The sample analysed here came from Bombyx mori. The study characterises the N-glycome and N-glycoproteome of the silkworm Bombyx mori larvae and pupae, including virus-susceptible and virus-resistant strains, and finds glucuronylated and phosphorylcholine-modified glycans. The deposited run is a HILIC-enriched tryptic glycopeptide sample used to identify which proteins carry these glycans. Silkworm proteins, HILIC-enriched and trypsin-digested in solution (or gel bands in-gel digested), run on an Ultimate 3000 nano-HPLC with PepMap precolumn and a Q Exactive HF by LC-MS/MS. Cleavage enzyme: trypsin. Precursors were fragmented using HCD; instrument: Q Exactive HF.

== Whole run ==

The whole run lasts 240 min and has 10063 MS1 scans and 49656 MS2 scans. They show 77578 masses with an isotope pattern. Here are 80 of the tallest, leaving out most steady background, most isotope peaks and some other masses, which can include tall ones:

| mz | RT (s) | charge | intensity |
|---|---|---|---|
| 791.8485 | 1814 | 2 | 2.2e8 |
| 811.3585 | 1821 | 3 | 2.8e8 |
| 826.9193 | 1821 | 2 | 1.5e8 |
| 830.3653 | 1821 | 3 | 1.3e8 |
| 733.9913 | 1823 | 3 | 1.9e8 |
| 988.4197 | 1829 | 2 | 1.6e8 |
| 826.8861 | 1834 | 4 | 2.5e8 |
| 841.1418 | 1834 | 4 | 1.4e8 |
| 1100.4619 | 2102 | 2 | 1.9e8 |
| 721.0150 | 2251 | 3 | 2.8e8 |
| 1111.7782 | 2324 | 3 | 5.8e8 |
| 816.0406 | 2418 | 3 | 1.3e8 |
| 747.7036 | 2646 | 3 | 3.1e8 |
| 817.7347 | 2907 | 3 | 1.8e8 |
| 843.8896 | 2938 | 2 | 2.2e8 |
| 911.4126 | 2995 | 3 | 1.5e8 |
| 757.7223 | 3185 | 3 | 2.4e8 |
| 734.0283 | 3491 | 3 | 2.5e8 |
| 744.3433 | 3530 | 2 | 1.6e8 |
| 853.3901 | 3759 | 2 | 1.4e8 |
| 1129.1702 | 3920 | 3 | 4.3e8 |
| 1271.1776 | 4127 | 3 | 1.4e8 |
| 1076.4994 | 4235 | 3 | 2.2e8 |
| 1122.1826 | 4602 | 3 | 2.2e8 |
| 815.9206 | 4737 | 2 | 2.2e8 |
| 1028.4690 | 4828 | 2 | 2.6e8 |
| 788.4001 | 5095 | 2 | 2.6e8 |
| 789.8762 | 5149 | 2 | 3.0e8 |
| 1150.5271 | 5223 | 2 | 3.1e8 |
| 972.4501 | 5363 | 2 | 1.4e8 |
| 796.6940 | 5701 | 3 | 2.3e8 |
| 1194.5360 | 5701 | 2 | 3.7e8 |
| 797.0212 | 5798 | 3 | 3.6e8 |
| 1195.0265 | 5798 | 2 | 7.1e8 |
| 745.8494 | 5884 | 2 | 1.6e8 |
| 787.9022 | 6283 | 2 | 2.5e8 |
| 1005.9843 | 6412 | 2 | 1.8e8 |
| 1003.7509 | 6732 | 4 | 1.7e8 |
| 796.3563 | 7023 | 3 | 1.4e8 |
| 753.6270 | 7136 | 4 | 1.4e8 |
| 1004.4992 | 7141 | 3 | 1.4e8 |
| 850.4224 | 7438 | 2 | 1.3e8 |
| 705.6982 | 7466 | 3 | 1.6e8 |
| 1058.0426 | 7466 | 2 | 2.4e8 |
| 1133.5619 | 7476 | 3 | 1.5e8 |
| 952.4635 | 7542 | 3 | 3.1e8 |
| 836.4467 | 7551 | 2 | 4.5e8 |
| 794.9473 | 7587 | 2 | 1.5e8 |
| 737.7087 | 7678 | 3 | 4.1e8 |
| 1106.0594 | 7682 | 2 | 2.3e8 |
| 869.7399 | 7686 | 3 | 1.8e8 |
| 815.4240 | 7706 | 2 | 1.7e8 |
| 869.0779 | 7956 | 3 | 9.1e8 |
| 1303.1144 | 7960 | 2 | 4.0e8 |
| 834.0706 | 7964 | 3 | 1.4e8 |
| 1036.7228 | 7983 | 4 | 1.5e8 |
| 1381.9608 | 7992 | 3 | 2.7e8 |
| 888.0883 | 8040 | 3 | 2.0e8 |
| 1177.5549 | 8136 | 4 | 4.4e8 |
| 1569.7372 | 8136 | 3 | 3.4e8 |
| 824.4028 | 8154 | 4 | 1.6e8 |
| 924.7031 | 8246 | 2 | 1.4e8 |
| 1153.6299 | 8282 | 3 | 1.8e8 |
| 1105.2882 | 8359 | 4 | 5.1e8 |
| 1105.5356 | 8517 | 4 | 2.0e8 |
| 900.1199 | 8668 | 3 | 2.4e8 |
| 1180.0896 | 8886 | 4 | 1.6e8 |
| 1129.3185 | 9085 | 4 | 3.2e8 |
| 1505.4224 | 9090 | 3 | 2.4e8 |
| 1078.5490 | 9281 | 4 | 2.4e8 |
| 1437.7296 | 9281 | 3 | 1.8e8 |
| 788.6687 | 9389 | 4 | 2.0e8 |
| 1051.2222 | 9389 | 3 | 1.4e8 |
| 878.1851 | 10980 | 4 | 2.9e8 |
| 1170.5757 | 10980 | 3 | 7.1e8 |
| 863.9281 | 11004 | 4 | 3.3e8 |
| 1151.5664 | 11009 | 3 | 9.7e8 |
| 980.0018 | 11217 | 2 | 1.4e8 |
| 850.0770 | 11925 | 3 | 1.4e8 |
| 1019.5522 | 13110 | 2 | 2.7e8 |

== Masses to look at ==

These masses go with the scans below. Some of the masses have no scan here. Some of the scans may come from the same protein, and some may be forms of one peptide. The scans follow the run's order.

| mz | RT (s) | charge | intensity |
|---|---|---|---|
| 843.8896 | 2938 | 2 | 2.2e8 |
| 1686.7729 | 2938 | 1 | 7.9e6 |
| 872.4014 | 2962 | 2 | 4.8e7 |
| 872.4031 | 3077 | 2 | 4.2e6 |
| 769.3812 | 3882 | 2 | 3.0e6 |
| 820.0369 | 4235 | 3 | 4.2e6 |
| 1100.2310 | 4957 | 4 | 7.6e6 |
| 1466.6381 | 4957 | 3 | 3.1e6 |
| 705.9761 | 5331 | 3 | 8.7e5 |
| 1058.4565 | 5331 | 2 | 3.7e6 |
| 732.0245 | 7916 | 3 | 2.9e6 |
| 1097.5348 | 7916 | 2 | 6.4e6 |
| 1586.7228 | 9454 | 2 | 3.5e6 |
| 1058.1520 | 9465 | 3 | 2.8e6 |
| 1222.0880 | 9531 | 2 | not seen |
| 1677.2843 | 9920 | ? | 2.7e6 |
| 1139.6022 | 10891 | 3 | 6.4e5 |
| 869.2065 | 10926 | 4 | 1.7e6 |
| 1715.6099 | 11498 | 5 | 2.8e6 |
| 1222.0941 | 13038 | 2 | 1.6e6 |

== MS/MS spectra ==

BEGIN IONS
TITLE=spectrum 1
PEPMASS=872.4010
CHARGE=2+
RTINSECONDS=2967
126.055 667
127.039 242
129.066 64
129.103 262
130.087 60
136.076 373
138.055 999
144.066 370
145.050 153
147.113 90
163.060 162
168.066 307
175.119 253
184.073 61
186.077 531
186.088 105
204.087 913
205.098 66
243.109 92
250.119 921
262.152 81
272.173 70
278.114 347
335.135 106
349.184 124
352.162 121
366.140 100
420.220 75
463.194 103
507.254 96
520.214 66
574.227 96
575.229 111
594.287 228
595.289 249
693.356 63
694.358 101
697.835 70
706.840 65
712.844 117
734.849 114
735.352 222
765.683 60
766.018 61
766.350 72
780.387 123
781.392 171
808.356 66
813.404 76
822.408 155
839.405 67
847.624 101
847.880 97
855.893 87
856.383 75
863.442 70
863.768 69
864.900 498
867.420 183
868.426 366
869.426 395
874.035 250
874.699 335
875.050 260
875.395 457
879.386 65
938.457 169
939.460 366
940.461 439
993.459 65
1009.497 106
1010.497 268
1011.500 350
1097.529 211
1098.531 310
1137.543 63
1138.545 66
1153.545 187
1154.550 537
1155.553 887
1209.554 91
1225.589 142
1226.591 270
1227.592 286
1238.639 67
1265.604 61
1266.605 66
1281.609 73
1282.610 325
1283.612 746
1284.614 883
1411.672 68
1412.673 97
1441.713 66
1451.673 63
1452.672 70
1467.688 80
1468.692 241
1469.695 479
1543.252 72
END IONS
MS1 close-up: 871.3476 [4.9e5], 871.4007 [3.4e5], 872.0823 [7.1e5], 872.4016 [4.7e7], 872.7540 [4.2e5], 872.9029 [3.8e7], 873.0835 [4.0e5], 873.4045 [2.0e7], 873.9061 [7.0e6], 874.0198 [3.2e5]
Likeliest peptide: (cam)-GYGQGAGSAASSVSSASSR (75%)
Protein: Fibroin heavy chain (FIBH, P05790), if the peptide is right
Ions assigned: Imm-Y at 136.076, y(1) at 175.119, a(2) at 250.119, y(2) at 262.152, b(2) at 278.114, b(3) at 335.135, y(3) at 349.184, y(4) at 420.220, b(4) at 463.194, y(5) at 507.254, b(5) at 520.214, b(6)-NH3 at 574.227, y(6) at 594.287, y(7) at 693.356, y(8) at 780.387, y(9) at 867.420, y(10) at 938.457, y(11) at 1009.497, y(13) at 1153.545, y(15) at 1281.609

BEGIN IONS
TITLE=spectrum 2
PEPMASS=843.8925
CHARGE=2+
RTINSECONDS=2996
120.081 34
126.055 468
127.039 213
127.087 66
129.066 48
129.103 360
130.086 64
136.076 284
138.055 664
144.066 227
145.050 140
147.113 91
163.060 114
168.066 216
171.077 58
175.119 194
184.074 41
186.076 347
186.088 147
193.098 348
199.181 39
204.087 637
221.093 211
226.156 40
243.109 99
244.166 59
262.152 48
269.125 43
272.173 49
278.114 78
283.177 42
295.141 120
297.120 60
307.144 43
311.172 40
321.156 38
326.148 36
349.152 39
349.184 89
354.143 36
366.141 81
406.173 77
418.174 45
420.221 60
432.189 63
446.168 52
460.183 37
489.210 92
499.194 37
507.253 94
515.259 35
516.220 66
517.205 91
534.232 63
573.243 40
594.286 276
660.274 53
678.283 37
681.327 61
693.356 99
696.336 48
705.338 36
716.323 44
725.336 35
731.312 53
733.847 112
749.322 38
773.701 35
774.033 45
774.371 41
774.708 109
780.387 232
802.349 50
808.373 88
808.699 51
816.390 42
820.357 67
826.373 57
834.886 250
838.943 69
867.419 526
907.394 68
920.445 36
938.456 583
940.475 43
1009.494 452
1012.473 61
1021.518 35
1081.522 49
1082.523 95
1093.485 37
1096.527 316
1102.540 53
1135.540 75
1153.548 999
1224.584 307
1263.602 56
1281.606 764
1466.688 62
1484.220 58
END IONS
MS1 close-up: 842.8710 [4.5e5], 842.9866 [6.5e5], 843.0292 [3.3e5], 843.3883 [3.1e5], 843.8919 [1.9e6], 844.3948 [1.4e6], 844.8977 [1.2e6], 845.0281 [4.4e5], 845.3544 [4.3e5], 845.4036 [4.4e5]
Likeliest peptide: GYGQGAGSAASSVSSASSR (99%)
Protein: Fibroin heavy chain (FIBH, P05790)
Ions assigned: int. GA at 129.066, Imm-Y at 136.076, y(1) at 175.119, int. GQ at 186.088, a(2) at 193.098, b(2) at 221.093, int. GQG at 243.109, y(2) at 262.152, b(3) at 278.114, int. YGQ at 349.152, y(3) at 349.184, b(4) at 406.173, y(4) at 420.221, b(5)-NH3 at 446.168, y(5) at 507.253, b(6)-H2O at 516.220, b(6)-NH3 at 517.205, b(6) at 534.232, b(7)-H2O at 573.243, y(6) at 594.286, b(8)-H2O at 660.274, b(8) at 678.283, y(7) at 693.356, y(16)-H2O++ at 696.336, y(16)++ at 705.338, y(17)-NH3++ at 725.336, b(9)-H2O at 731.312, y(17)++ at 733.847, b(9) at 749.322, y(8) at 780.387, b(10)-H2O at 802.349, b(10) at 820.357, precursor-H2O++ at 834.886, y(9) at 867.419, b(11) at 907.394, y(10)-H2O at 920.445, y(10) at 938.456, y(11) at 1009.494, b(13) at 1093.485, y(12) at 1096.527, y(13)-H2O at 1135.540, y(13) at 1153.548, y(14) at 1224.584, y(15)-H2O at 1263.602, y(15) at 1281.606, y(17) at 1466.688

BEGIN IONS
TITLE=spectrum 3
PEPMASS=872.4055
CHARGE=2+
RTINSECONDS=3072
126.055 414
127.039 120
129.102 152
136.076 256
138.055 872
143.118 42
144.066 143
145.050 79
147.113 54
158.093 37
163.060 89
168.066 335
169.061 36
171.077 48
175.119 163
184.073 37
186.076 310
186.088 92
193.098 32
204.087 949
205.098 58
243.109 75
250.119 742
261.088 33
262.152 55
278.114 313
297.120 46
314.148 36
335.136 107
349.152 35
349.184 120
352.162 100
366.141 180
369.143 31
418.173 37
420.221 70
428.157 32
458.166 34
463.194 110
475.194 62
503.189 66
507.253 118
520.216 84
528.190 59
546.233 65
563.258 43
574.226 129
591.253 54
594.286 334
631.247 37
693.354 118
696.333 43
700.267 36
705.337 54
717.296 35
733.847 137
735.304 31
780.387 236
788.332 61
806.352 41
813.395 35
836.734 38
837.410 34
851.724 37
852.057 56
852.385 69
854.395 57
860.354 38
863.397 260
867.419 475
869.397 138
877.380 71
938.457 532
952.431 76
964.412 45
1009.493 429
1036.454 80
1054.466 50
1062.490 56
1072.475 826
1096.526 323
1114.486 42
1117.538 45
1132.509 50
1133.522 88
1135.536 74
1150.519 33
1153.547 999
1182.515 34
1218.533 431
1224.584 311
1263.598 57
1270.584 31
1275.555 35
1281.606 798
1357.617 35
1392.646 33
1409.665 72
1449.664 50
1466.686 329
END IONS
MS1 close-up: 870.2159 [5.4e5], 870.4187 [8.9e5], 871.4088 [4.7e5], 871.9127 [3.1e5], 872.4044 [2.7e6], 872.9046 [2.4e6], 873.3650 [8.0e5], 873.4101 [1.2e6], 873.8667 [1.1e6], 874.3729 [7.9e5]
Likeliest peptide: unknown

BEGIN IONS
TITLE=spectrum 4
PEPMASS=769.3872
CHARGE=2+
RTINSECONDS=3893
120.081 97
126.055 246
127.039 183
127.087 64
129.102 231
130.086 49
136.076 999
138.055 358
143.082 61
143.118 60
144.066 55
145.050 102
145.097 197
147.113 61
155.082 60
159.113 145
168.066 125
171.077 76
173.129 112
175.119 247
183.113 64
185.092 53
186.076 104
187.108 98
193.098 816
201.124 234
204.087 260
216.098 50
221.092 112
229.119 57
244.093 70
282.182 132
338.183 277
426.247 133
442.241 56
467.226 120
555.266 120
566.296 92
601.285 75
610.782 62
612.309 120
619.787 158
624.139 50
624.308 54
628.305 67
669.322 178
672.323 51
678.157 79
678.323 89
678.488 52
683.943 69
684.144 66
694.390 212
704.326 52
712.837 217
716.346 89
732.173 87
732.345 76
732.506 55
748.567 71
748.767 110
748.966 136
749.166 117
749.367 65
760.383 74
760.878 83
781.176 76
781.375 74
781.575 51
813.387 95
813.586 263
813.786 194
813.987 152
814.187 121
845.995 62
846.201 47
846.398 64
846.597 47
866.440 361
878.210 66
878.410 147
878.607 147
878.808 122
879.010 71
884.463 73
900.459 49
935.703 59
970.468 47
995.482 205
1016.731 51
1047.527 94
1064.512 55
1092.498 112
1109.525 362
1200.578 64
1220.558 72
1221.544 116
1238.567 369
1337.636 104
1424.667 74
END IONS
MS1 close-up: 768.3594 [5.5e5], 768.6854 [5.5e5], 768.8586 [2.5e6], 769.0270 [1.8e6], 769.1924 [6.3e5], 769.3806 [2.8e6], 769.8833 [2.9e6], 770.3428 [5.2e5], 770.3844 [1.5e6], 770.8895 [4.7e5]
Likeliest peptide: ISVENEGDKVEYR (99%)
Protein: rRNA 2'-O-methyltransferase fibrillarin (101742289, A0A8R2AJ05)
Ions assigned: Imm-Y at 136.076, int. SV-CO at 159.113, a(2) at 173.129, y(1) at 175.119, b(2)-H2O at 183.113, int. SV at 187.108, b(2) at 201.124, int. EN-CO at 216.098, int. VE at 229.119, int. EN at 244.093, b(3)-H2O at 282.182, y(2) at 338.183, y(3) at 467.226, y(9)++ at 555.266, y(4) at 566.296, y(10)-H2O++ at 610.782, y(10)++ at 619.787, y(11)++ at 669.322, b(6) at 672.323, y(5) at 694.390, y(12)-NH3++ at 704.326, y(12)++ at 712.837, y(7) at 866.440, y(8) at 995.482, y(9)-NH3 at 1092.498, y(9) at 1109.525, b(11) at 1200.578, y(10)-H2O at 1220.558, y(10)-NH3 at 1221.544, y(10) at 1238.567, y(11) at 1337.636, y(12) at 1424.667

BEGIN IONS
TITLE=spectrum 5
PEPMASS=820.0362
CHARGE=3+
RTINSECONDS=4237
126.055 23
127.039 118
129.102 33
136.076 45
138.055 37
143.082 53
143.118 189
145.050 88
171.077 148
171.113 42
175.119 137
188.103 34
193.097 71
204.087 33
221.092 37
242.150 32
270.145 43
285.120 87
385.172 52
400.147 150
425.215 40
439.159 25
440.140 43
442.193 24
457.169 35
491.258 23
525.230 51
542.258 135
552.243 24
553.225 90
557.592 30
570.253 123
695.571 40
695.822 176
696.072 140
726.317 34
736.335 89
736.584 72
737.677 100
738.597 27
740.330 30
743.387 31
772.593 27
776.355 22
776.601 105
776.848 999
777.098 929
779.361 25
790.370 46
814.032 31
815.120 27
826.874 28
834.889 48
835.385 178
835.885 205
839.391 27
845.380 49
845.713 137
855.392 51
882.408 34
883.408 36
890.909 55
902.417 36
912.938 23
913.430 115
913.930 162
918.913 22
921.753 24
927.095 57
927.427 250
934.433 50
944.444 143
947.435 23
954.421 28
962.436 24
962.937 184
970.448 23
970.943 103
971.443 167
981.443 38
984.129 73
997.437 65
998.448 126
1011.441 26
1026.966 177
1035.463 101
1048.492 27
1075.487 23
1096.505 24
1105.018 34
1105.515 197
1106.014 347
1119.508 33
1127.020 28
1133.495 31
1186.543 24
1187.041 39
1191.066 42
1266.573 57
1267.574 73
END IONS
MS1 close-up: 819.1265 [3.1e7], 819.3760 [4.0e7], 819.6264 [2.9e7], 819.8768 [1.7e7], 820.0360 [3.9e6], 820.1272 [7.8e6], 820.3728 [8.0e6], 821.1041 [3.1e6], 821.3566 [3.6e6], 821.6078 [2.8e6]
Compared with scan 2, the neutral mass is about 771.32 Da heavier. The peaks in common include that scan's b(2) and y(1). Shifted by that mass, divided by the ion's charge: that scan's y(17)++ to 1119.508 (y(23)++ here).
Likeliest peptide: GYGQGAGSAASSVSSASSRSYDYSR (90%)
Protein: Fibroin heavy chain (FIBH, P05790)
Ions assigned: Imm-Y at 136.076, y(1) at 175.119, a(2) at 193.097, b(2) at 221.092, y(3) at 425.215, y(9)-NH3++ at 552.243, y(14)++ at 776.355, precursor-H2O+++ at 814.032, b(19)++ at 834.889, y(16)++ at 855.392, y(17)++ at 890.909, y(18)++ at 934.433, y(19)-NH3++ at 954.421, y(19)++ at 962.937, y(20)++ at 998.448, y(21)++ at 1026.966, b(13)-H2O at 1075.487, y(23)++ at 1119.508, b(24)-H2O++ at 1133.495

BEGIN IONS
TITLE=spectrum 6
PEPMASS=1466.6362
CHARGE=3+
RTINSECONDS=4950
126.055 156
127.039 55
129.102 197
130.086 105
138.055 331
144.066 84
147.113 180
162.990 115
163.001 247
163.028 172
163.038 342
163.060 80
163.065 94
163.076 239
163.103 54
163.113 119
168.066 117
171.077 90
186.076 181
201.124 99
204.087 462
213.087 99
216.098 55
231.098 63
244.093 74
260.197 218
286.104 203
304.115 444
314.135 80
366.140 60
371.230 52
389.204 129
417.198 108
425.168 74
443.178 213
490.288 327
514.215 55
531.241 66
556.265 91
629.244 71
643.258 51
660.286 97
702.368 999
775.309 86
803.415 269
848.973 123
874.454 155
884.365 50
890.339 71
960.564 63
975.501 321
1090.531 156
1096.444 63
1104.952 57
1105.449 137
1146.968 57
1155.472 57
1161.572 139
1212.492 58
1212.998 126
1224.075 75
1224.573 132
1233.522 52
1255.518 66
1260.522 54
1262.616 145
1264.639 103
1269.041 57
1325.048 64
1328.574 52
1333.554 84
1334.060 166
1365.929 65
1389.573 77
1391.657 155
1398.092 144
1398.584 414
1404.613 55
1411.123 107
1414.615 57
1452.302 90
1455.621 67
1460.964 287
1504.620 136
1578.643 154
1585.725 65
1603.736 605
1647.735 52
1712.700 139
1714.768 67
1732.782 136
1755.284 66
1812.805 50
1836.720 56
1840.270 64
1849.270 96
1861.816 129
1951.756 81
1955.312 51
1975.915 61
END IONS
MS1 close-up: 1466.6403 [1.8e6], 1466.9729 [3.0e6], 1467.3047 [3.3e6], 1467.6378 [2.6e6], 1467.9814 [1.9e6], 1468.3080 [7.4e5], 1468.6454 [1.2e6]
Likeliest peptide: STDINEDDTNKTEDEEDKETNLEEPDETADTATPDTEIK (99%)
Protein: Uncharacterized protein (A0A8R2HTL0)
Ions assigned: y(1)-H2O at 129.102, y(1)-NH3 at 130.086, y(1) at 147.113, b(2)-H2O at 171.077, int. PD at 213.087, int. TN at 216.098, int. TE at 231.098, int. NE at 244.093, y(2) at 260.197, b(3)-H2O at 286.104, b(3) at 304.115, int. TPD at 314.135, y(3)-H2O at 371.230, a(4) at 389.204, b(4) at 417.198, int. PDET at 443.178, y(4) at 490.288, b(5)-NH3 at 514.215, b(5) at 531.241, int. PDTEI at 556.265, int. PDETAD at 629.244, b(6)-NH3 at 643.258, b(6) at 660.286, y(6) at 702.368, b(7) at 775.309, y(7) at 803.415, y(8) at 874.454, b(8) at 890.339, y(9) at 975.501, y(10) at 1090.531, b(19)-NH3++ at 1096.444, b(19)++ at 1104.952, b(19)++ isotope at 1105.449, b(20)-NH3++ at 1146.968, b(20)++ at 1155.472, y(11) at 1161.572, b(21)++ at 1212.492, b(21)++ isotope at 1212.998, y(22)++ at 1224.075, y(22)++ isotope at 1224.573, b(11) at 1233.522, b(22)-NH3++ at 1260.522, y(12) at 1262.616, b(22)++ at 1269.041, b(23)-NH3++ at 1325.048, b(23)++ at 1333.554, b(23)++ isotope at 1334.060, b(24)-NH3++ at 1389.573, y(13) at 1391.657, b(24)++ at 1398.092, b(24)++ isotope at 1398.584, precursor-NH3+++ at 1460.964, b(14) at 1578.643, y(15)-H2O at 1585.725, y(15) at 1603.736, y(16)-H2O at 1714.768, y(16) at 1732.782, b(16) at 1836.720, b(33)-NH3++ at 1840.270, y(17) at 1861.816, b(17) at 1951.756

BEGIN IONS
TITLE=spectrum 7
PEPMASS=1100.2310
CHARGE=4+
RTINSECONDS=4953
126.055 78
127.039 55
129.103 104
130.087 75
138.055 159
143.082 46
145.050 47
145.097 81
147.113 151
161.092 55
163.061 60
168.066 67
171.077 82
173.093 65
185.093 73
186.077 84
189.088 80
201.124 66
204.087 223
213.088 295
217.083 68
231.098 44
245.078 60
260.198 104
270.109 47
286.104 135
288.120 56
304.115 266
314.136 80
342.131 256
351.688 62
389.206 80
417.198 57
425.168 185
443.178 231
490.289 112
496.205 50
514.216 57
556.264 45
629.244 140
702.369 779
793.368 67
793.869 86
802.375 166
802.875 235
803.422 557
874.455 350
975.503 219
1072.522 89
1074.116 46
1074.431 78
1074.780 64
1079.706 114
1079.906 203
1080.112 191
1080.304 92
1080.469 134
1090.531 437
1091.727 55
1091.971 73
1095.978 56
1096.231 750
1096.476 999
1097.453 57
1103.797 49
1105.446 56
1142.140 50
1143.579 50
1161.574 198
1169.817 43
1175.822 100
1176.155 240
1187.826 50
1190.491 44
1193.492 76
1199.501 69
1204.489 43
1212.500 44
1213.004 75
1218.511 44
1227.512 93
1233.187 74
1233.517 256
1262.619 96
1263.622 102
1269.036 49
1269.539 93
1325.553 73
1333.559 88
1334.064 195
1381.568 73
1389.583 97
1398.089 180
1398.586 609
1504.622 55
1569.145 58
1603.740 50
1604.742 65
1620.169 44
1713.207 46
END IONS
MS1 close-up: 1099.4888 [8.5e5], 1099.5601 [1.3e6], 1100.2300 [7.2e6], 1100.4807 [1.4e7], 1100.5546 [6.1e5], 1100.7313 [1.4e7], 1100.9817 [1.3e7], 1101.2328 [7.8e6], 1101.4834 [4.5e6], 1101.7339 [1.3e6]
Same neutral mass as scan 6, at another charge and at about the same time. The peaks in common include that scan's y(6), y(7), y(8), y(9), y(10), y(11), y(12) and y(15).
Likeliest peptide: STDINEDDTNKTEDEEDKETNLEEPDETADTATPDTEIK (99%)
Protein: Uncharacterized protein (A0A8R2HTL0)
Ions assigned: y(1)-H2O at 129.103, y(1)-NH3 at 130.087, y(1) at 147.113, a(2) at 161.092, b(2)-H2O at 171.077, b(2) at 189.088, y(2) at 260.198, int. TAD-H2O at 270.109, b(3)-H2O at 286.104, int. TAD at 288.120, b(3) at 304.115, int. TPD at 314.136, int. EPD at 342.131, y(6)++ at 351.688, a(4) at 389.206, b(4) at 417.198, int. PDET at 443.178, y(4) at 490.289, b(5)-NH3 at 514.216, int. PDTEI at 556.264, int. PDETAD at 629.244, y(6) at 702.369, y(15)-H2O++ at 793.368, y(15)-H2O++ isotope at 793.869, y(15)++ at 802.375, y(15)++ isotope at 802.875, y(7) at 803.422, y(8) at 874.455, y(9) at 975.503, y(10)-H2O at 1072.522, y(10) at 1090.531, precursor-NH3++++ at 1095.978, y(11) at 1161.574, b(21)++ at 1212.500, b(21)++ isotope at 1213.004, b(11) at 1233.517, y(12) at 1262.619, y(12) isotope at 1263.622, b(22)++ at 1269.036, b(22)++ isotope at 1269.539, b(23)++ at 1333.559, b(23)++ isotope at 1334.064, b(24)-NH3++ at 1389.583, b(24)++ at 1398.089, y(15) at 1603.740, y(15) isotope at 1604.742

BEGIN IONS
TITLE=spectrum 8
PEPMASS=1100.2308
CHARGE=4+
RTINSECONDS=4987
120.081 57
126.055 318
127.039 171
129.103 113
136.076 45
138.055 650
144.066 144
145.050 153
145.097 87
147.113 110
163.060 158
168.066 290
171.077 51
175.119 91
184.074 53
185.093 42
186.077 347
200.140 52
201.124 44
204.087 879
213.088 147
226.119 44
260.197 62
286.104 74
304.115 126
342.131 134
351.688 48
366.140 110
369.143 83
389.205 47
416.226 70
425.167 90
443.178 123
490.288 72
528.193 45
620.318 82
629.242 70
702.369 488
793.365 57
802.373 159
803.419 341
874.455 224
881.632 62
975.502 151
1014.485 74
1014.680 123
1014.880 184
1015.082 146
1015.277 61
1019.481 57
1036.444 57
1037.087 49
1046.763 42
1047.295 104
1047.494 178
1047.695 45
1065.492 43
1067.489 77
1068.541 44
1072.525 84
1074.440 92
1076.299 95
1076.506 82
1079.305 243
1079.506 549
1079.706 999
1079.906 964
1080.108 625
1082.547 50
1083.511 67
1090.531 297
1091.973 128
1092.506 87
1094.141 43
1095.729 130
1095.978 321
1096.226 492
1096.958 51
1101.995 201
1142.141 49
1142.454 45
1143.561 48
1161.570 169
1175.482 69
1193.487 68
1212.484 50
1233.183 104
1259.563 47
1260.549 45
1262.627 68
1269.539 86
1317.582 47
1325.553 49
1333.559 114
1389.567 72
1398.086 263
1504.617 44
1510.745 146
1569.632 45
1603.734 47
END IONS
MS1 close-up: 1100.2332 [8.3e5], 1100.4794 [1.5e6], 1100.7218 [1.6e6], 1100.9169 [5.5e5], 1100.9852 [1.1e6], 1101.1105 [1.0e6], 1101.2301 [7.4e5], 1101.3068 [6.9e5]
The same precursor as scan 7. Shared peaks include that scan's y(7), y(8), y(9), y(10), y(11), y(12), y(15) and y(15)++.
Likeliest peptide: STDINEDDTNKTEDEEDKETNLEEPDETADTATPDTEIK (90%)
Protein: Uncharacterized protein (A0A8R2HTL0)
Ions assigned: y(1)-H2O at 129.103, y(1) at 147.113, b(2)-H2O at 171.077, y(2) at 260.197, b(3)-H2O at 286.104, b(3) at 304.115, int. EPD at 342.131, y(6)++ at 351.688, int. PDET at 443.178, y(4) at 490.288, int. PDETAD at 629.242, y(6) at 702.369, y(15)-H2O++ at 793.365, y(15)++ at 802.373, y(7) at 803.419, y(8) at 874.455, y(9) at 975.502, y(10)-H2O at 1072.525, y(10) at 1090.531, precursor-H2O++++ at 1095.729, precursor-NH3++++ at 1095.978, precursor-NH3++++ isotope at 1096.226, y(11)-H2O at 1143.561, y(11) at 1161.570, b(31)+++ at 1175.482, y(12) at 1262.627, b(23)++ at 1333.559, b(24)-NH3++ at 1389.567, b(24)++ at 1398.086, y(15) at 1603.734

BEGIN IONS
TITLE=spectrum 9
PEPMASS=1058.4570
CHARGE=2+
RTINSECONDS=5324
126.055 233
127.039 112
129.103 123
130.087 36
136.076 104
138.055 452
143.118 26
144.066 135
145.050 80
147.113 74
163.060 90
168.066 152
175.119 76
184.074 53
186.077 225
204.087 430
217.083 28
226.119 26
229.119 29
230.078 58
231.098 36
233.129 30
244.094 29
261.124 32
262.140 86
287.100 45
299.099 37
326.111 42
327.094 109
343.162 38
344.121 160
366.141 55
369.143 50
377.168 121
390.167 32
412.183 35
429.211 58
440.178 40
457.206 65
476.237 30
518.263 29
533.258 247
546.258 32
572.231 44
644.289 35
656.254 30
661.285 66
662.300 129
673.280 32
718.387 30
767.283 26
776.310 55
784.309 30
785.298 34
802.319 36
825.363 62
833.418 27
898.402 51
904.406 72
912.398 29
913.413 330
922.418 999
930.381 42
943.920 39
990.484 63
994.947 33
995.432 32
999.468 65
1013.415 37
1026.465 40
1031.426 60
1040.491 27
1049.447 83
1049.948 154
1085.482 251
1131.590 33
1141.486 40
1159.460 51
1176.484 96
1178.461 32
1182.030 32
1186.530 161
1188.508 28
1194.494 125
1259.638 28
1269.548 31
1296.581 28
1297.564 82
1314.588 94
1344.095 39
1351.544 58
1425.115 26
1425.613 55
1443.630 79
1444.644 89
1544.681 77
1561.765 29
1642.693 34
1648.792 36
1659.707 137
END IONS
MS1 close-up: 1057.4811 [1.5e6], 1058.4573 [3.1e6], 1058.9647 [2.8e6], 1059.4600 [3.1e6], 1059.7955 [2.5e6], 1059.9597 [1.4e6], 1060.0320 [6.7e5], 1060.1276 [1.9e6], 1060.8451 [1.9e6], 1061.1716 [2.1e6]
Likeliest peptide: DNGGIDTEQTYPYEGVDDK (99%)
Protein: Fibroinase (Q6T9Z7)
Ions assigned: y(1)-H2O at 129.103, y(1)-NH3 at 130.087, Imm-Y at 136.076, y(1) at 147.113, int. DT at 217.083, int. ID at 229.119, b(2) at 230.078, int. TE at 231.098, int. YP-CO at 233.129, int. YP at 261.124, y(2) at 262.140, b(3) at 287.100, b(4)-H2O at 326.111, b(4)-NH3 at 327.094, int. GGID at 343.162, b(4) at 344.121, y(3) at 377.168, int. PYE at 390.167, a(5) at 429.211, b(5)-NH3 at 440.178, b(5) at 457.206, y(4) at 476.237, y(5) at 533.258, int. PYEGV at 546.258, b(6) at 572.231, y(6)-H2O at 644.289, b(7)-NH3 at 656.254, int. PYEGVD at 661.285, y(6) at 662.300, b(7) at 673.280, b(8)-H2O at 784.309, b(8)-NH3 at 785.298, b(8) at 802.319, y(7) at 825.363, y(8)-H2O at 904.406, y(8) at 922.418, b(9) at 930.381, y(17)++ at 943.920, b(10)-H2O at 1013.415, b(10) at 1031.426, precursor-H2O++ at 1049.447, precursor-NH3++ at 1049.948, y(9) at 1085.482, b(11)-H2O at 1176.484, y(10) at 1186.530, b(11) at 1194.494, y(11)-H2O at 1296.581, y(11)-NH3 at 1297.564, y(11) at 1314.588, y(12)-H2O at 1425.613, y(12) at 1443.630, y(12) isotope at 1444.644, y(13) at 1544.681, y(14)-NH3 at 1642.693, y(14) at 1659.707

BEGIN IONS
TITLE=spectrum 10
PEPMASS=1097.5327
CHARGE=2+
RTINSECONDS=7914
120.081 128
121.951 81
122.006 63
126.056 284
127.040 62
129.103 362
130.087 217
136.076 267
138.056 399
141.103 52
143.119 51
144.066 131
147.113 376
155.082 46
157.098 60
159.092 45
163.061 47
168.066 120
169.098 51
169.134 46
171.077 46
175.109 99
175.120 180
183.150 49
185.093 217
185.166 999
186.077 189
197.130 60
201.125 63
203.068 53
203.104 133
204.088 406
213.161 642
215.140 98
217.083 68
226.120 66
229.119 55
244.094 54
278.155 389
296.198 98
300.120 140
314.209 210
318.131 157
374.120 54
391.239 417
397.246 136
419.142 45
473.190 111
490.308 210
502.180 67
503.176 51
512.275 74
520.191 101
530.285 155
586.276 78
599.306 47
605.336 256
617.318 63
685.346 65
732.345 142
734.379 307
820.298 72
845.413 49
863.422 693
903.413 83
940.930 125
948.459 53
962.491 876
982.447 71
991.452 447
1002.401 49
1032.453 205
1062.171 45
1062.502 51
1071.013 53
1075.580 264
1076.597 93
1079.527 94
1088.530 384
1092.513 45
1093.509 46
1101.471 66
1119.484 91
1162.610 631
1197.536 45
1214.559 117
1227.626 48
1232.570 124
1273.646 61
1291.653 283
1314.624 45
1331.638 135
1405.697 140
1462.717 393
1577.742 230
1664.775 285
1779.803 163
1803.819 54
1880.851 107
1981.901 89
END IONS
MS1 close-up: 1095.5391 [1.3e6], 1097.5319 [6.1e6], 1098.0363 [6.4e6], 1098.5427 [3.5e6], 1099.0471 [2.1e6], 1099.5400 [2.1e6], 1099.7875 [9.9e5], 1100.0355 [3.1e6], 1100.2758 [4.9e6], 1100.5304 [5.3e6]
Likeliest peptide: VITTDSDGNESIVEEDVLMK (99%)
Protein: Fibroin heavy chain (FIBH, P05790)
Ions assigned: y(1)-H2O at 129.103, y(1)-NH3 at 130.087, y(1) at 147.113, int. TT-CO at 175.109, int. TT-H2O at 185.093, a(2) at 185.166, int. IT-H2O at 197.130, int. SI at 201.125, int. DS at 203.068, int. TT at 203.104, b(2) at 213.161, int. IT at 215.140, int. TD at 217.083, int. VE at 229.119, int. NE at 244.094, y(2) at 278.155, b(3)-H2O at 296.198, int. TTD-H2O at 300.120, b(3) at 314.209, int. TTD at 318.131, int. EED at 374.120, y(3) at 391.239, b(4)-H2O at 397.246, int. TDSD at 419.142, int. VEED at 473.190, y(4) at 490.308, b(5)-H2O at 512.275, b(5) at 530.285, b(6)-H2O at 599.306, y(5) at 605.336, b(6) at 617.318, b(7) at 732.345, y(6) at 734.379, y(7)-H2O at 845.413, y(7) at 863.422, b(9) at 903.413, y(17)++ at 940.930, y(8) at 962.491, y(18)-H2O++ at 982.447, y(18)++ at 991.452, b(10) at 1032.453, y(9) at 1075.580, precursor-H2O++ at 1088.530, b(11)-H2O at 1101.471, b(11) at 1119.484, y(10) at 1162.610, b(12)-H2O at 1214.559, b(12) at 1232.570, y(11)-H2O at 1273.646, y(11) at 1291.653, b(13)-NH3 at 1314.624, b(13) at 1331.638, y(12) at 1405.697, y(13) at 1462.717, y(14) at 1577.742, y(15) at 1664.775, y(16) at 1779.803, b(17) at 1803.819, y(17) at 1880.851, y(18) at 1981.901

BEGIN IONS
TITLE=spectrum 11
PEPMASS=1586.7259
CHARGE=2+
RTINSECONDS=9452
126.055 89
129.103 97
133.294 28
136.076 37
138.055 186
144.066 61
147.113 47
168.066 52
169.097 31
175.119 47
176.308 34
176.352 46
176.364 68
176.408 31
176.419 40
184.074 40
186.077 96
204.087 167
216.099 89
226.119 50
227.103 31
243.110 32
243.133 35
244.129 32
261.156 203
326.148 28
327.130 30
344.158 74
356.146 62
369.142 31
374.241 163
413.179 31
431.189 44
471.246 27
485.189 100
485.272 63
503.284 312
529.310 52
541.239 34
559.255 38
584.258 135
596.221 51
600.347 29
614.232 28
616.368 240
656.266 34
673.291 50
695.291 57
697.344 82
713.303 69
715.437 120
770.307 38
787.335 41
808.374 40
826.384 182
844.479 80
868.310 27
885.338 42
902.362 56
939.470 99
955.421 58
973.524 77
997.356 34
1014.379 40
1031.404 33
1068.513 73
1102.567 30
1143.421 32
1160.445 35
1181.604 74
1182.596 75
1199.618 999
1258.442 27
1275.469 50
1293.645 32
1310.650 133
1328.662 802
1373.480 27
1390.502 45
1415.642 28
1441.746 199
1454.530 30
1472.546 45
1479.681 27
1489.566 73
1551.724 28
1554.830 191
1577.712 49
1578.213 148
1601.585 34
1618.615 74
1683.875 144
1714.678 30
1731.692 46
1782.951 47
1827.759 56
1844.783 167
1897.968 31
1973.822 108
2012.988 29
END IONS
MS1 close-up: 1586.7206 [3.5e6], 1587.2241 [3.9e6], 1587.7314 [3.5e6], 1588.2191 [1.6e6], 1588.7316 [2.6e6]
Likeliest peptide: TNQSQNNDEEDDVELIEPEEEVIELNK (98%)
Protein: Uncharacterized protein (A0A8R2HTL0)
Ions assigned: y(1)-H2O at 129.103, y(1) at 147.113, b(2) at 216.099, int. EP at 227.103, int. NQ at 243.110, int. EL at 243.133, y(2)-NH3 at 244.129, y(2) at 261.156, b(3)-H2O at 326.148, b(3)-NH3 at 327.130, b(3) at 344.158, int. EPE at 356.146, y(3) at 374.241, b(4)-H2O at 413.179, b(4) at 431.189, int. EEVI at 471.246, int. EPEE at 485.189, y(4)-H2O at 485.272, y(4) at 503.284, b(5)-H2O at 541.239, int. PEEEV at 584.258, y(5) at 616.368, b(6)-NH3 at 656.266, b(6) at 673.291, int. PEEEVI at 697.344, y(6) at 715.437, b(7)-NH3 at 770.307, b(7) at 787.335, y(7) at 844.479, b(8)-NH3 at 885.338, b(8) at 902.362, y(8) at 973.524, b(9)-NH3 at 1014.379, b(9) at 1031.404, y(9) at 1102.567, b(10)-NH3 at 1143.421, b(10) at 1160.445, y(10)-H2O at 1181.604, y(10)-NH3 at 1182.596, y(10) at 1199.618, b(11)-NH3 at 1258.442, b(11) at 1275.469, y(11)-H2O at 1310.650, y(11) at 1328.662, b(12)-NH3 at 1373.480, b(12) at 1390.502, y(12) at 1441.746, b(13)-NH3 at 1472.546, b(13) at 1489.566, y(13) at 1554.830, precursor-H2O++ at 1577.712, precursor-NH3++ at 1578.213, b(14)-NH3 at 1601.585, b(14) at 1618.615, y(14) at 1683.875, b(15)-NH3 at 1714.678, b(15) at 1731.692, y(15) at 1782.951, b(16)-NH3 at 1827.759, b(16) at 1844.783, y(16) at 1897.968, b(17) at 1973.822, y(17) at 2012.988

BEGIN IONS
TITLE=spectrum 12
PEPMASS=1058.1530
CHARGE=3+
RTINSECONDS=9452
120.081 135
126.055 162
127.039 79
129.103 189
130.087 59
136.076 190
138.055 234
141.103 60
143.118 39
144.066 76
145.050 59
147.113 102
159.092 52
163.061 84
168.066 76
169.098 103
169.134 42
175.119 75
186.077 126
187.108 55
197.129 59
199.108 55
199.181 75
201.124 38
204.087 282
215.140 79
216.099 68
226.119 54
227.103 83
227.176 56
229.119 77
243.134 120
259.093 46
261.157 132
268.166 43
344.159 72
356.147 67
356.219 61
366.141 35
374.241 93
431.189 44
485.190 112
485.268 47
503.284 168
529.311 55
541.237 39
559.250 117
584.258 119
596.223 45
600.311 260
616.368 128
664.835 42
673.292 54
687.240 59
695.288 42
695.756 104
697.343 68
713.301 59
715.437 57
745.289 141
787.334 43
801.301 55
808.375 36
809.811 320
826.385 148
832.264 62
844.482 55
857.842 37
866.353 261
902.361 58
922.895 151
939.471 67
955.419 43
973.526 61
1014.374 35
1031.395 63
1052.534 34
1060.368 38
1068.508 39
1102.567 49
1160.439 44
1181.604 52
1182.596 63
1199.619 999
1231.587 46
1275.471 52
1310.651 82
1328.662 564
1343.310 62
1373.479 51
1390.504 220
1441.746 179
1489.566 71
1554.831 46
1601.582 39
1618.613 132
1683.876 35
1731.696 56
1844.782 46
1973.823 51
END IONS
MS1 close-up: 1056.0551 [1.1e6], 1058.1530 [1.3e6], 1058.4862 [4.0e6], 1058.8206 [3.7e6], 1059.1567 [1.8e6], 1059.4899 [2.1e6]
Same neutral mass as scan 11, at another charge and at about the same time. The peaks in common include scan 11's y(7), y(8), y(9), y(10), y(11), y(12), y(13) and y(14).
Likeliest peptide: TNQSQNNDEEDDVELIEPEEEVIELNK (99%)
Protein: Uncharacterized protein (A0A8R2HTL0)
Ions assigned: y(1)-H2O at 129.103, y(1)-NH3 at 130.087, y(1) at 147.113, int. EP-CO at 199.108, int. LI-CO at 199.181, int. VE-CO at 201.124, int. EL-CO at 215.140, b(2) at 216.099, int. EP at 227.103, int. LI at 227.176, int. VE at 229.119, int. EL at 243.134, int. EE at 259.093, y(2) at 261.157, b(3) at 344.159, int. EPE at 356.147, int. ELI at 356.219, y(3) at 374.241, b(4) at 431.189, int. EPEE at 485.190, y(4)-H2O at 485.268, y(4) at 503.284, b(5)-H2O at 541.237, b(5) at 559.250, int. PEEEV at 584.258, y(10)++ at 600.311, y(5) at 616.368, y(11)++ at 664.835, b(6) at 673.292, int. PEEEVI at 697.343, y(6) at 715.437, b(7) at 787.334, y(7) at 844.482, b(8) at 902.361, y(8) at 973.526, b(9)-NH3 at 1014.374, b(9) at 1031.395, y(9) at 1102.567, b(10) at 1160.439, y(10)-H2O at 1181.604, y(10)-NH3 at 1182.596, y(10) at 1199.619, b(11) at 1275.471, y(11)-H2O at 1310.651, y(11) at 1328.662, b(12)-NH3 at 1373.479, b(12) at 1390.504, y(12) at 1441.746, b(13) at 1489.566, y(13) at 1554.831, b(14)-NH3 at 1601.582, b(14) at 1618.613, y(14) at 1683.876, b(15) at 1731.696, b(16) at 1844.782, b(17) at 1973.823

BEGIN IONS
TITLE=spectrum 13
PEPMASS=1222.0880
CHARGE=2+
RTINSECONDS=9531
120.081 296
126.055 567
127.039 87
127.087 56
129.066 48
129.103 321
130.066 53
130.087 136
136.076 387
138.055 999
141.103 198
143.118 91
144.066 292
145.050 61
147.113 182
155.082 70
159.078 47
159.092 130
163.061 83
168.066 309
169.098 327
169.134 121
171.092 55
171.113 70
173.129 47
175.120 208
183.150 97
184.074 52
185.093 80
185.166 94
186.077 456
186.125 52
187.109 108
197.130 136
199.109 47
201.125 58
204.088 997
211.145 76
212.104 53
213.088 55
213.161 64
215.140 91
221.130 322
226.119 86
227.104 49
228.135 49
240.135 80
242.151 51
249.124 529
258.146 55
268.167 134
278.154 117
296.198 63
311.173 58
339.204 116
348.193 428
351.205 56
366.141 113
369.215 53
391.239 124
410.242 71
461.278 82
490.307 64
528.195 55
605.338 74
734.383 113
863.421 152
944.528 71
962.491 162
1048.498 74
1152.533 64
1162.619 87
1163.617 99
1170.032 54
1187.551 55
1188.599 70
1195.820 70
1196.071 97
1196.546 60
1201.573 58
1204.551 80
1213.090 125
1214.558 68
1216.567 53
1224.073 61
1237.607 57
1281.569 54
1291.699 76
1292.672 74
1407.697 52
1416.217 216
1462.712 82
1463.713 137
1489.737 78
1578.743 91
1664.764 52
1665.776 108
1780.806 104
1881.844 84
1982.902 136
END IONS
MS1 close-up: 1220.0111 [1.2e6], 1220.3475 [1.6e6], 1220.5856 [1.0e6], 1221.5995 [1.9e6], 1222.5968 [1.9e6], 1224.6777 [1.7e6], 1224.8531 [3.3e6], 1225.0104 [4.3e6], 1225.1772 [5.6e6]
Relative to scan 10, this peptide measures about 249.11 Da heavier. Recurring here: that scan's y(2), y(3), y(4), y(5), y(6), y(7), y(8) and y(10). Moved by the same mass: scan 10's b(9) to 1152.533 (b(11) here), b(10) to 1281.569 (b(12) here).
Likeliest peptide: TFVITTDSDGN(deam)ESIVEEDVLMK (95%)
Protein: Fibroin heavy chain (FIBH, P05790)
Ions assigned: Imm-F at 120.081, y(1)-H2O at 129.103, y(1)-NH3 at 130.087, y(1) at 147.113, a(2) at 221.130, b(2) at 249.124, y(2) at 278.154, b(3) at 348.193, y(3) at 391.239, b(4) at 461.278, y(4) at 490.307, y(5) at 605.338, y(6) at 734.383, y(7) at 863.421, y(8) at 962.491, y(19)++ at 1048.498, b(11) at 1152.533, y(10) at 1162.619, y(10) isotope at 1163.617, precursor-H2O++ at 1213.090, b(12) at 1281.569, y(13) at 1463.713, y(14) at 1578.743, y(15) at 1665.776, y(16) at 1780.806, y(17) at 1881.844, y(18) at 1982.902

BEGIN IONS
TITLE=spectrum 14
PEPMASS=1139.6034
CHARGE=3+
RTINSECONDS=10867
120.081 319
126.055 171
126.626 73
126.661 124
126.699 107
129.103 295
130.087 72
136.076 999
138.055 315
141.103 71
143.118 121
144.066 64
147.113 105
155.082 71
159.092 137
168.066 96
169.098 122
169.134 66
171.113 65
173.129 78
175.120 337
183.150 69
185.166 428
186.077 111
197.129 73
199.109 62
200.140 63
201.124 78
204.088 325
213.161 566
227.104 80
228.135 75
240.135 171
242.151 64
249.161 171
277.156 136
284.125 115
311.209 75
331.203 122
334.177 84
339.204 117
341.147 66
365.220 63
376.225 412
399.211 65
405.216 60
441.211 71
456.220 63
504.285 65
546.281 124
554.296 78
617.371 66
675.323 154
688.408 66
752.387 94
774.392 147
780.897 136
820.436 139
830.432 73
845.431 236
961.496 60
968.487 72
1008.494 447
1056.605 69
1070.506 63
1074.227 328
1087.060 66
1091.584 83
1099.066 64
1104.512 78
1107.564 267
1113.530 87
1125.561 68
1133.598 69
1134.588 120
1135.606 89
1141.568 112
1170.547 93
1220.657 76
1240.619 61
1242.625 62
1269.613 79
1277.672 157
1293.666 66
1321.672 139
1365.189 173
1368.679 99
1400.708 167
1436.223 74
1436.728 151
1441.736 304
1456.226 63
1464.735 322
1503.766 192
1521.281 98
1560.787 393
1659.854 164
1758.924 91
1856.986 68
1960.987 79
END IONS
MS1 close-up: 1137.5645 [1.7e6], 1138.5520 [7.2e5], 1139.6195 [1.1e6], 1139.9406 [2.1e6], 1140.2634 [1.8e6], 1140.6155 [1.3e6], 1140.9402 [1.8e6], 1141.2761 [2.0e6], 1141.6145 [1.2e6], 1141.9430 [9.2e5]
Likeliest peptide: VLYLGAASGTTVSHVSDVVGPEGLVYAVEFSHR (99%)
Protein: rRNA 2'-O-methyltransferase fibrillarin (101742289, A0A8R2AJ05)
Ions assigned: Imm-F at 120.081, Imm-Y at 136.076, int. LG-CO at 143.118, int. GP at 155.082, int. LG at 171.113, int. TV-CO at 173.129, y(1) at 175.120, a(2) at 185.166, int. PE-CO at 199.109, int. TV at 201.124, b(2) at 213.161, int. PE at 227.104, int. LGA at 242.151, int. LY-CO at 249.161, int. LY at 277.156, int. GPE at 284.125, int. YLG at 334.177, int. GPEG at 341.147, b(3) at 376.225, y(3) at 399.211, int. YLGA at 405.216, y(4) at 546.281, b(6) at 617.371, y(5) at 675.323, b(7) at 688.408, y(13)++ at 752.387, y(6) at 774.392, y(14)++ at 780.897, y(15)++ at 830.432, y(7) at 845.431, y(8) at 1008.494, b(23)++ at 1099.066, y(9) at 1107.564, b(13) at 1220.657, y(23)++ at 1242.625, y(11) at 1277.672, y(25)++ at 1321.672, y(26)++ at 1365.189, y(27)++ at 1400.708, y(29)-NH3++ at 1456.226, y(29)++ at 1464.735, y(13) at 1503.766, y(30)++ at 1521.281, y(14) at 1560.787, y(15) at 1659.854, y(16) at 1758.924, b(19) at 1856.986, y(18) at 1960.987

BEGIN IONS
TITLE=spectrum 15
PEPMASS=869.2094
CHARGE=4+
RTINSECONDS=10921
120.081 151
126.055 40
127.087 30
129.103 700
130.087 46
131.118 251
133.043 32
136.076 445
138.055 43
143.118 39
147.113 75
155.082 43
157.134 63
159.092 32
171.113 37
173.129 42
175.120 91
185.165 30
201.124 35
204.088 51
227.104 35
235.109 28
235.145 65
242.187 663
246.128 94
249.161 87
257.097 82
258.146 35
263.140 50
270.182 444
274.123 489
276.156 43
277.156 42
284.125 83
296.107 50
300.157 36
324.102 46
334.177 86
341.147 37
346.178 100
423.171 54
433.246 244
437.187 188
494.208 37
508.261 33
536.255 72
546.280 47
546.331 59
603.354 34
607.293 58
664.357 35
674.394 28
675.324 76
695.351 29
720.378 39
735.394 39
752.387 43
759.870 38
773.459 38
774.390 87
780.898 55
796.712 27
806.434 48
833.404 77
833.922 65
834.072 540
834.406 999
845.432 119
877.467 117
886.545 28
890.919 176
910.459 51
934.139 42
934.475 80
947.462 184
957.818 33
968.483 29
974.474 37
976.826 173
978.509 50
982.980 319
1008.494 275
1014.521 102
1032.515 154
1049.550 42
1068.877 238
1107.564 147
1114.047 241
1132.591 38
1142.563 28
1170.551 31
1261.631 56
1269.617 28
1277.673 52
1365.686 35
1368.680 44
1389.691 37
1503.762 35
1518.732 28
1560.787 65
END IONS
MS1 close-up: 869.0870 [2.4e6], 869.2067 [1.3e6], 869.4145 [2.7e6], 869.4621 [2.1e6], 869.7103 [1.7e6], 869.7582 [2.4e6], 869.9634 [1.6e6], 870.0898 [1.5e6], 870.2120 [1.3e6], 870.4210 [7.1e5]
Relative to scan 14, this peptide measures about 57.02 Da heavier. The peaks in common include scan 14's y(6), y(7), y(8), y(9), y(13), y(13)++, y(14) and y(14)++. Shifted by that mass: that scan's b(2) to 270.182, b(3) to 433.246, b(6) to 674.394, b(13) to 1277.673.
Likeliest peptide: (cam)-VLYLGAASGTTVSHVSDVVGPEGLVYAVEFSHR (70%)
Protein: rRNA 2'-O-methyltransferase fibrillarin (101742289, A0A8R2AJ05), if the peptide is right
Ions assigned: Imm-F at 120.081, int. GP-CO at 127.087, a(1) at 129.103, Imm-Y at 136.076, int. LG-CO at 143.118, int. GP at 155.082, int. LG at 171.113, int. TV-CO at 173.129, y(1) at 175.120, int. TV at 201.124, int. PE at 227.104, int. YA at 235.109, int. VY-CO at 235.145, a(2) at 242.187, int. LY-CO at 249.161, int. VY at 263.140, b(2) at 270.182, int. LY at 277.156, int. GPE at 284.125, int. EGL at 300.157, int. YLG at 334.177, int. GPEG at 341.147, b(3) at 433.246, y(4) at 546.280, b(4) at 546.331, b(5) at 603.354, b(6) at 674.394, y(5) at 675.324, y(12)-NH3++ at 695.351, y(13)++ at 752.387, y(6) at 774.390, y(14)++ at 780.898, y(7) at 845.432, y(26)+++ at 910.459, y(27)+++ at 934.139, y(27)+++ isotope at 934.475, y(28)+++ at 957.818, y(29)+++ at 976.826, y(8) at 1008.494, y(30)+++ at 1014.521, y(31)+++ at 1068.877, y(9) at 1107.564, b(13) at 1277.673, y(12)-NH3 at 1389.691, y(13) at 1503.762, y(14) at 1560.787

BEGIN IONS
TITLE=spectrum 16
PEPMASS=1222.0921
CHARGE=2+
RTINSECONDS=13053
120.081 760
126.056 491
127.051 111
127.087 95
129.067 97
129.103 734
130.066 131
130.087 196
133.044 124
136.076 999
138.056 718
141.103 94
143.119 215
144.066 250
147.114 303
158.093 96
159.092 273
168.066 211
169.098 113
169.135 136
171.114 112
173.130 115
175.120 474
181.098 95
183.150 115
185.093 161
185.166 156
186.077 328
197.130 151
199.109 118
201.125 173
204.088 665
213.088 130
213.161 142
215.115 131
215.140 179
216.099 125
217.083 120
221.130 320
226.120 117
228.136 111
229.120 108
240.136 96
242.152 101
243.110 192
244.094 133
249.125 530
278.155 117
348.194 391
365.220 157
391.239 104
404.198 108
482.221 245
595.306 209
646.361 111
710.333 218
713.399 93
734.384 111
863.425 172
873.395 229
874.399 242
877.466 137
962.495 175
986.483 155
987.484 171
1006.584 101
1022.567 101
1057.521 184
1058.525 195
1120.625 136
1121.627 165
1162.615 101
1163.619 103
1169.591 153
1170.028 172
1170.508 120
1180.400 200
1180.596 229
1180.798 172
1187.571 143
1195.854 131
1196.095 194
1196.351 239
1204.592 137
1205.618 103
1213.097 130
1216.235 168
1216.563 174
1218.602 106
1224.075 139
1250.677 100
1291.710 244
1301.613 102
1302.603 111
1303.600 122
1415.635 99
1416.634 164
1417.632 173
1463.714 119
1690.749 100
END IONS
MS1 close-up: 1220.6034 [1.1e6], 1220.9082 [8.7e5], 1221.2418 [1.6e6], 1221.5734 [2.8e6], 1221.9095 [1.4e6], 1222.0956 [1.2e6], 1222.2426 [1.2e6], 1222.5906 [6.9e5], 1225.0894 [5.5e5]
The same precursor as scan 13, but 59 min later. Recurring here: that scan's y(1), y(2), y(3), y(6), y(7), y(8), y(10) and y(13).
Likeliest peptide: TFVITTDSDGN(deam)ESIVEEDVLMK (50%); else TFVITTDSDGNESIVEEDVLMK at M+1 (35%)
Either deamidation, or the instrument picked a heavier isotope.
Protein: Fibroin heavy chain (FIBH, P05790)
Ions assigned under the best match: Imm-F at 120.081, y(1)-H2O at 129.103, y(1)-NH3 at 130.087, y(1) at 147.114, a(2) at 221.130, b(2) at 249.125, y(2) at 278.155, b(3) at 348.194, y(3) at 391.239, y(6) at 734.384, y(7) at 863.425, y(8) at 962.495, y(10) at 1162.615, y(10) isotope at 1163.619, y(13) at 1463.714

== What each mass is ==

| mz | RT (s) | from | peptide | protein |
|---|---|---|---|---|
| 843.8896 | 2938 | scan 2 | GYGQGAGSAASSVSSASSR | FIBH |
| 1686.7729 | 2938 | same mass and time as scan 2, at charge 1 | GYGQGAGSAASSVSSASSR | FIBH |
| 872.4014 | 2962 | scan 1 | (cam)-GYGQGAGSAASSVSSASSR (uncertain) | FIBH, if the peptide is right |
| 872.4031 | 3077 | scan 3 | unknown | - |
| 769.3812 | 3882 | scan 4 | ISVENEGDKVEYR | rRNA 2'-O-methyltransferase fibrillarin (A0A8R2AJ05) |
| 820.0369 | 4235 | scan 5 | GYGQGAGSAASSVSSASSRSYDYSR | FIBH |
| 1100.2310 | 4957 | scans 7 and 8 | STDINEDDTNKTEDEEDKETNLEEPDETADTATPDTEIK | Uncharacterized protein (A0A8R2HTL0) |
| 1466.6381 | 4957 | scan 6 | STDINEDDTNKTEDEEDKETNLEEPDETADTATPDTEIK | Uncharacterized protein (A0A8R2HTL0) |
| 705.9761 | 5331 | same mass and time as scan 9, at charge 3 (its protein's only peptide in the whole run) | DNGGIDTEQTYPYEGVDDK | Fibroinase (Q6T9Z7) (rests on one peptide) |
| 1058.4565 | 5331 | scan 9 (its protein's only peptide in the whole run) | DNGGIDTEQTYPYEGVDDK | Fibroinase (Q6T9Z7) (rests on one peptide) |
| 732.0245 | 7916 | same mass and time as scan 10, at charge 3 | VITTDSDGNESIVEEDVLMK | FIBH |
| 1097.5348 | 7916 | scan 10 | VITTDSDGNESIVEEDVLMK | FIBH |
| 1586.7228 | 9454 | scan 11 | TNQSQNNDEEDDVELIEPEEEVIELNK | Uncharacterized protein (A0A8R2HTL0) |
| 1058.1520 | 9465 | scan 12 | TNQSQNNDEEDDVELIEPEEEVIELNK | Uncharacterized protein (A0A8R2HTL0) |
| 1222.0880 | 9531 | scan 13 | TFVITTDSDGN(deam)ESIVEEDVLMK | FIBH |
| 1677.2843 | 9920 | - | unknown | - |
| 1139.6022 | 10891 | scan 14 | VLYLGAASGTTVSHVSDVVGPEGLVYAVEFSHR | rRNA 2'-O-methyltransferase fibrillarin (A0A8R2AJ05) |
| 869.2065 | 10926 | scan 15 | (cam)-VLYLGAASGTTVSHVSDVVGPEGLVYAVEFSHR (uncertain) | rRNA 2'-O-methyltransferase fibrillarin (A0A8R2AJ05), if the peptide is right |
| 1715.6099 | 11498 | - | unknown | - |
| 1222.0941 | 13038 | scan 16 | TFVITTDSDGN(deam)ESIVEEDVLMK (uncertain) | FIBH |

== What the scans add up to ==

- Scans 2, 5, 10, 13 and 16: 4 peptides of Fibroin heavy chain (FIBH, P05790). These scans cover residues 83-104 and 5213-5237 of its 5263 residues. Scan 1 may belong here too.
- Scans 4 and 14: 2 peptides of rRNA 2'-O-methyltransferase fibrillarin (101742289, A0A8R2AJ05). These scans cover residues 119-131 and 159-191 of its 315 residues. Scan 15 may belong here too.
- Scans 6, 7, 8, 11 and 12: 2 peptides of Uncharacterized protein (A0A8R2HTL0). These scans cover residues 552-578 and 705-743 of its 840 residues.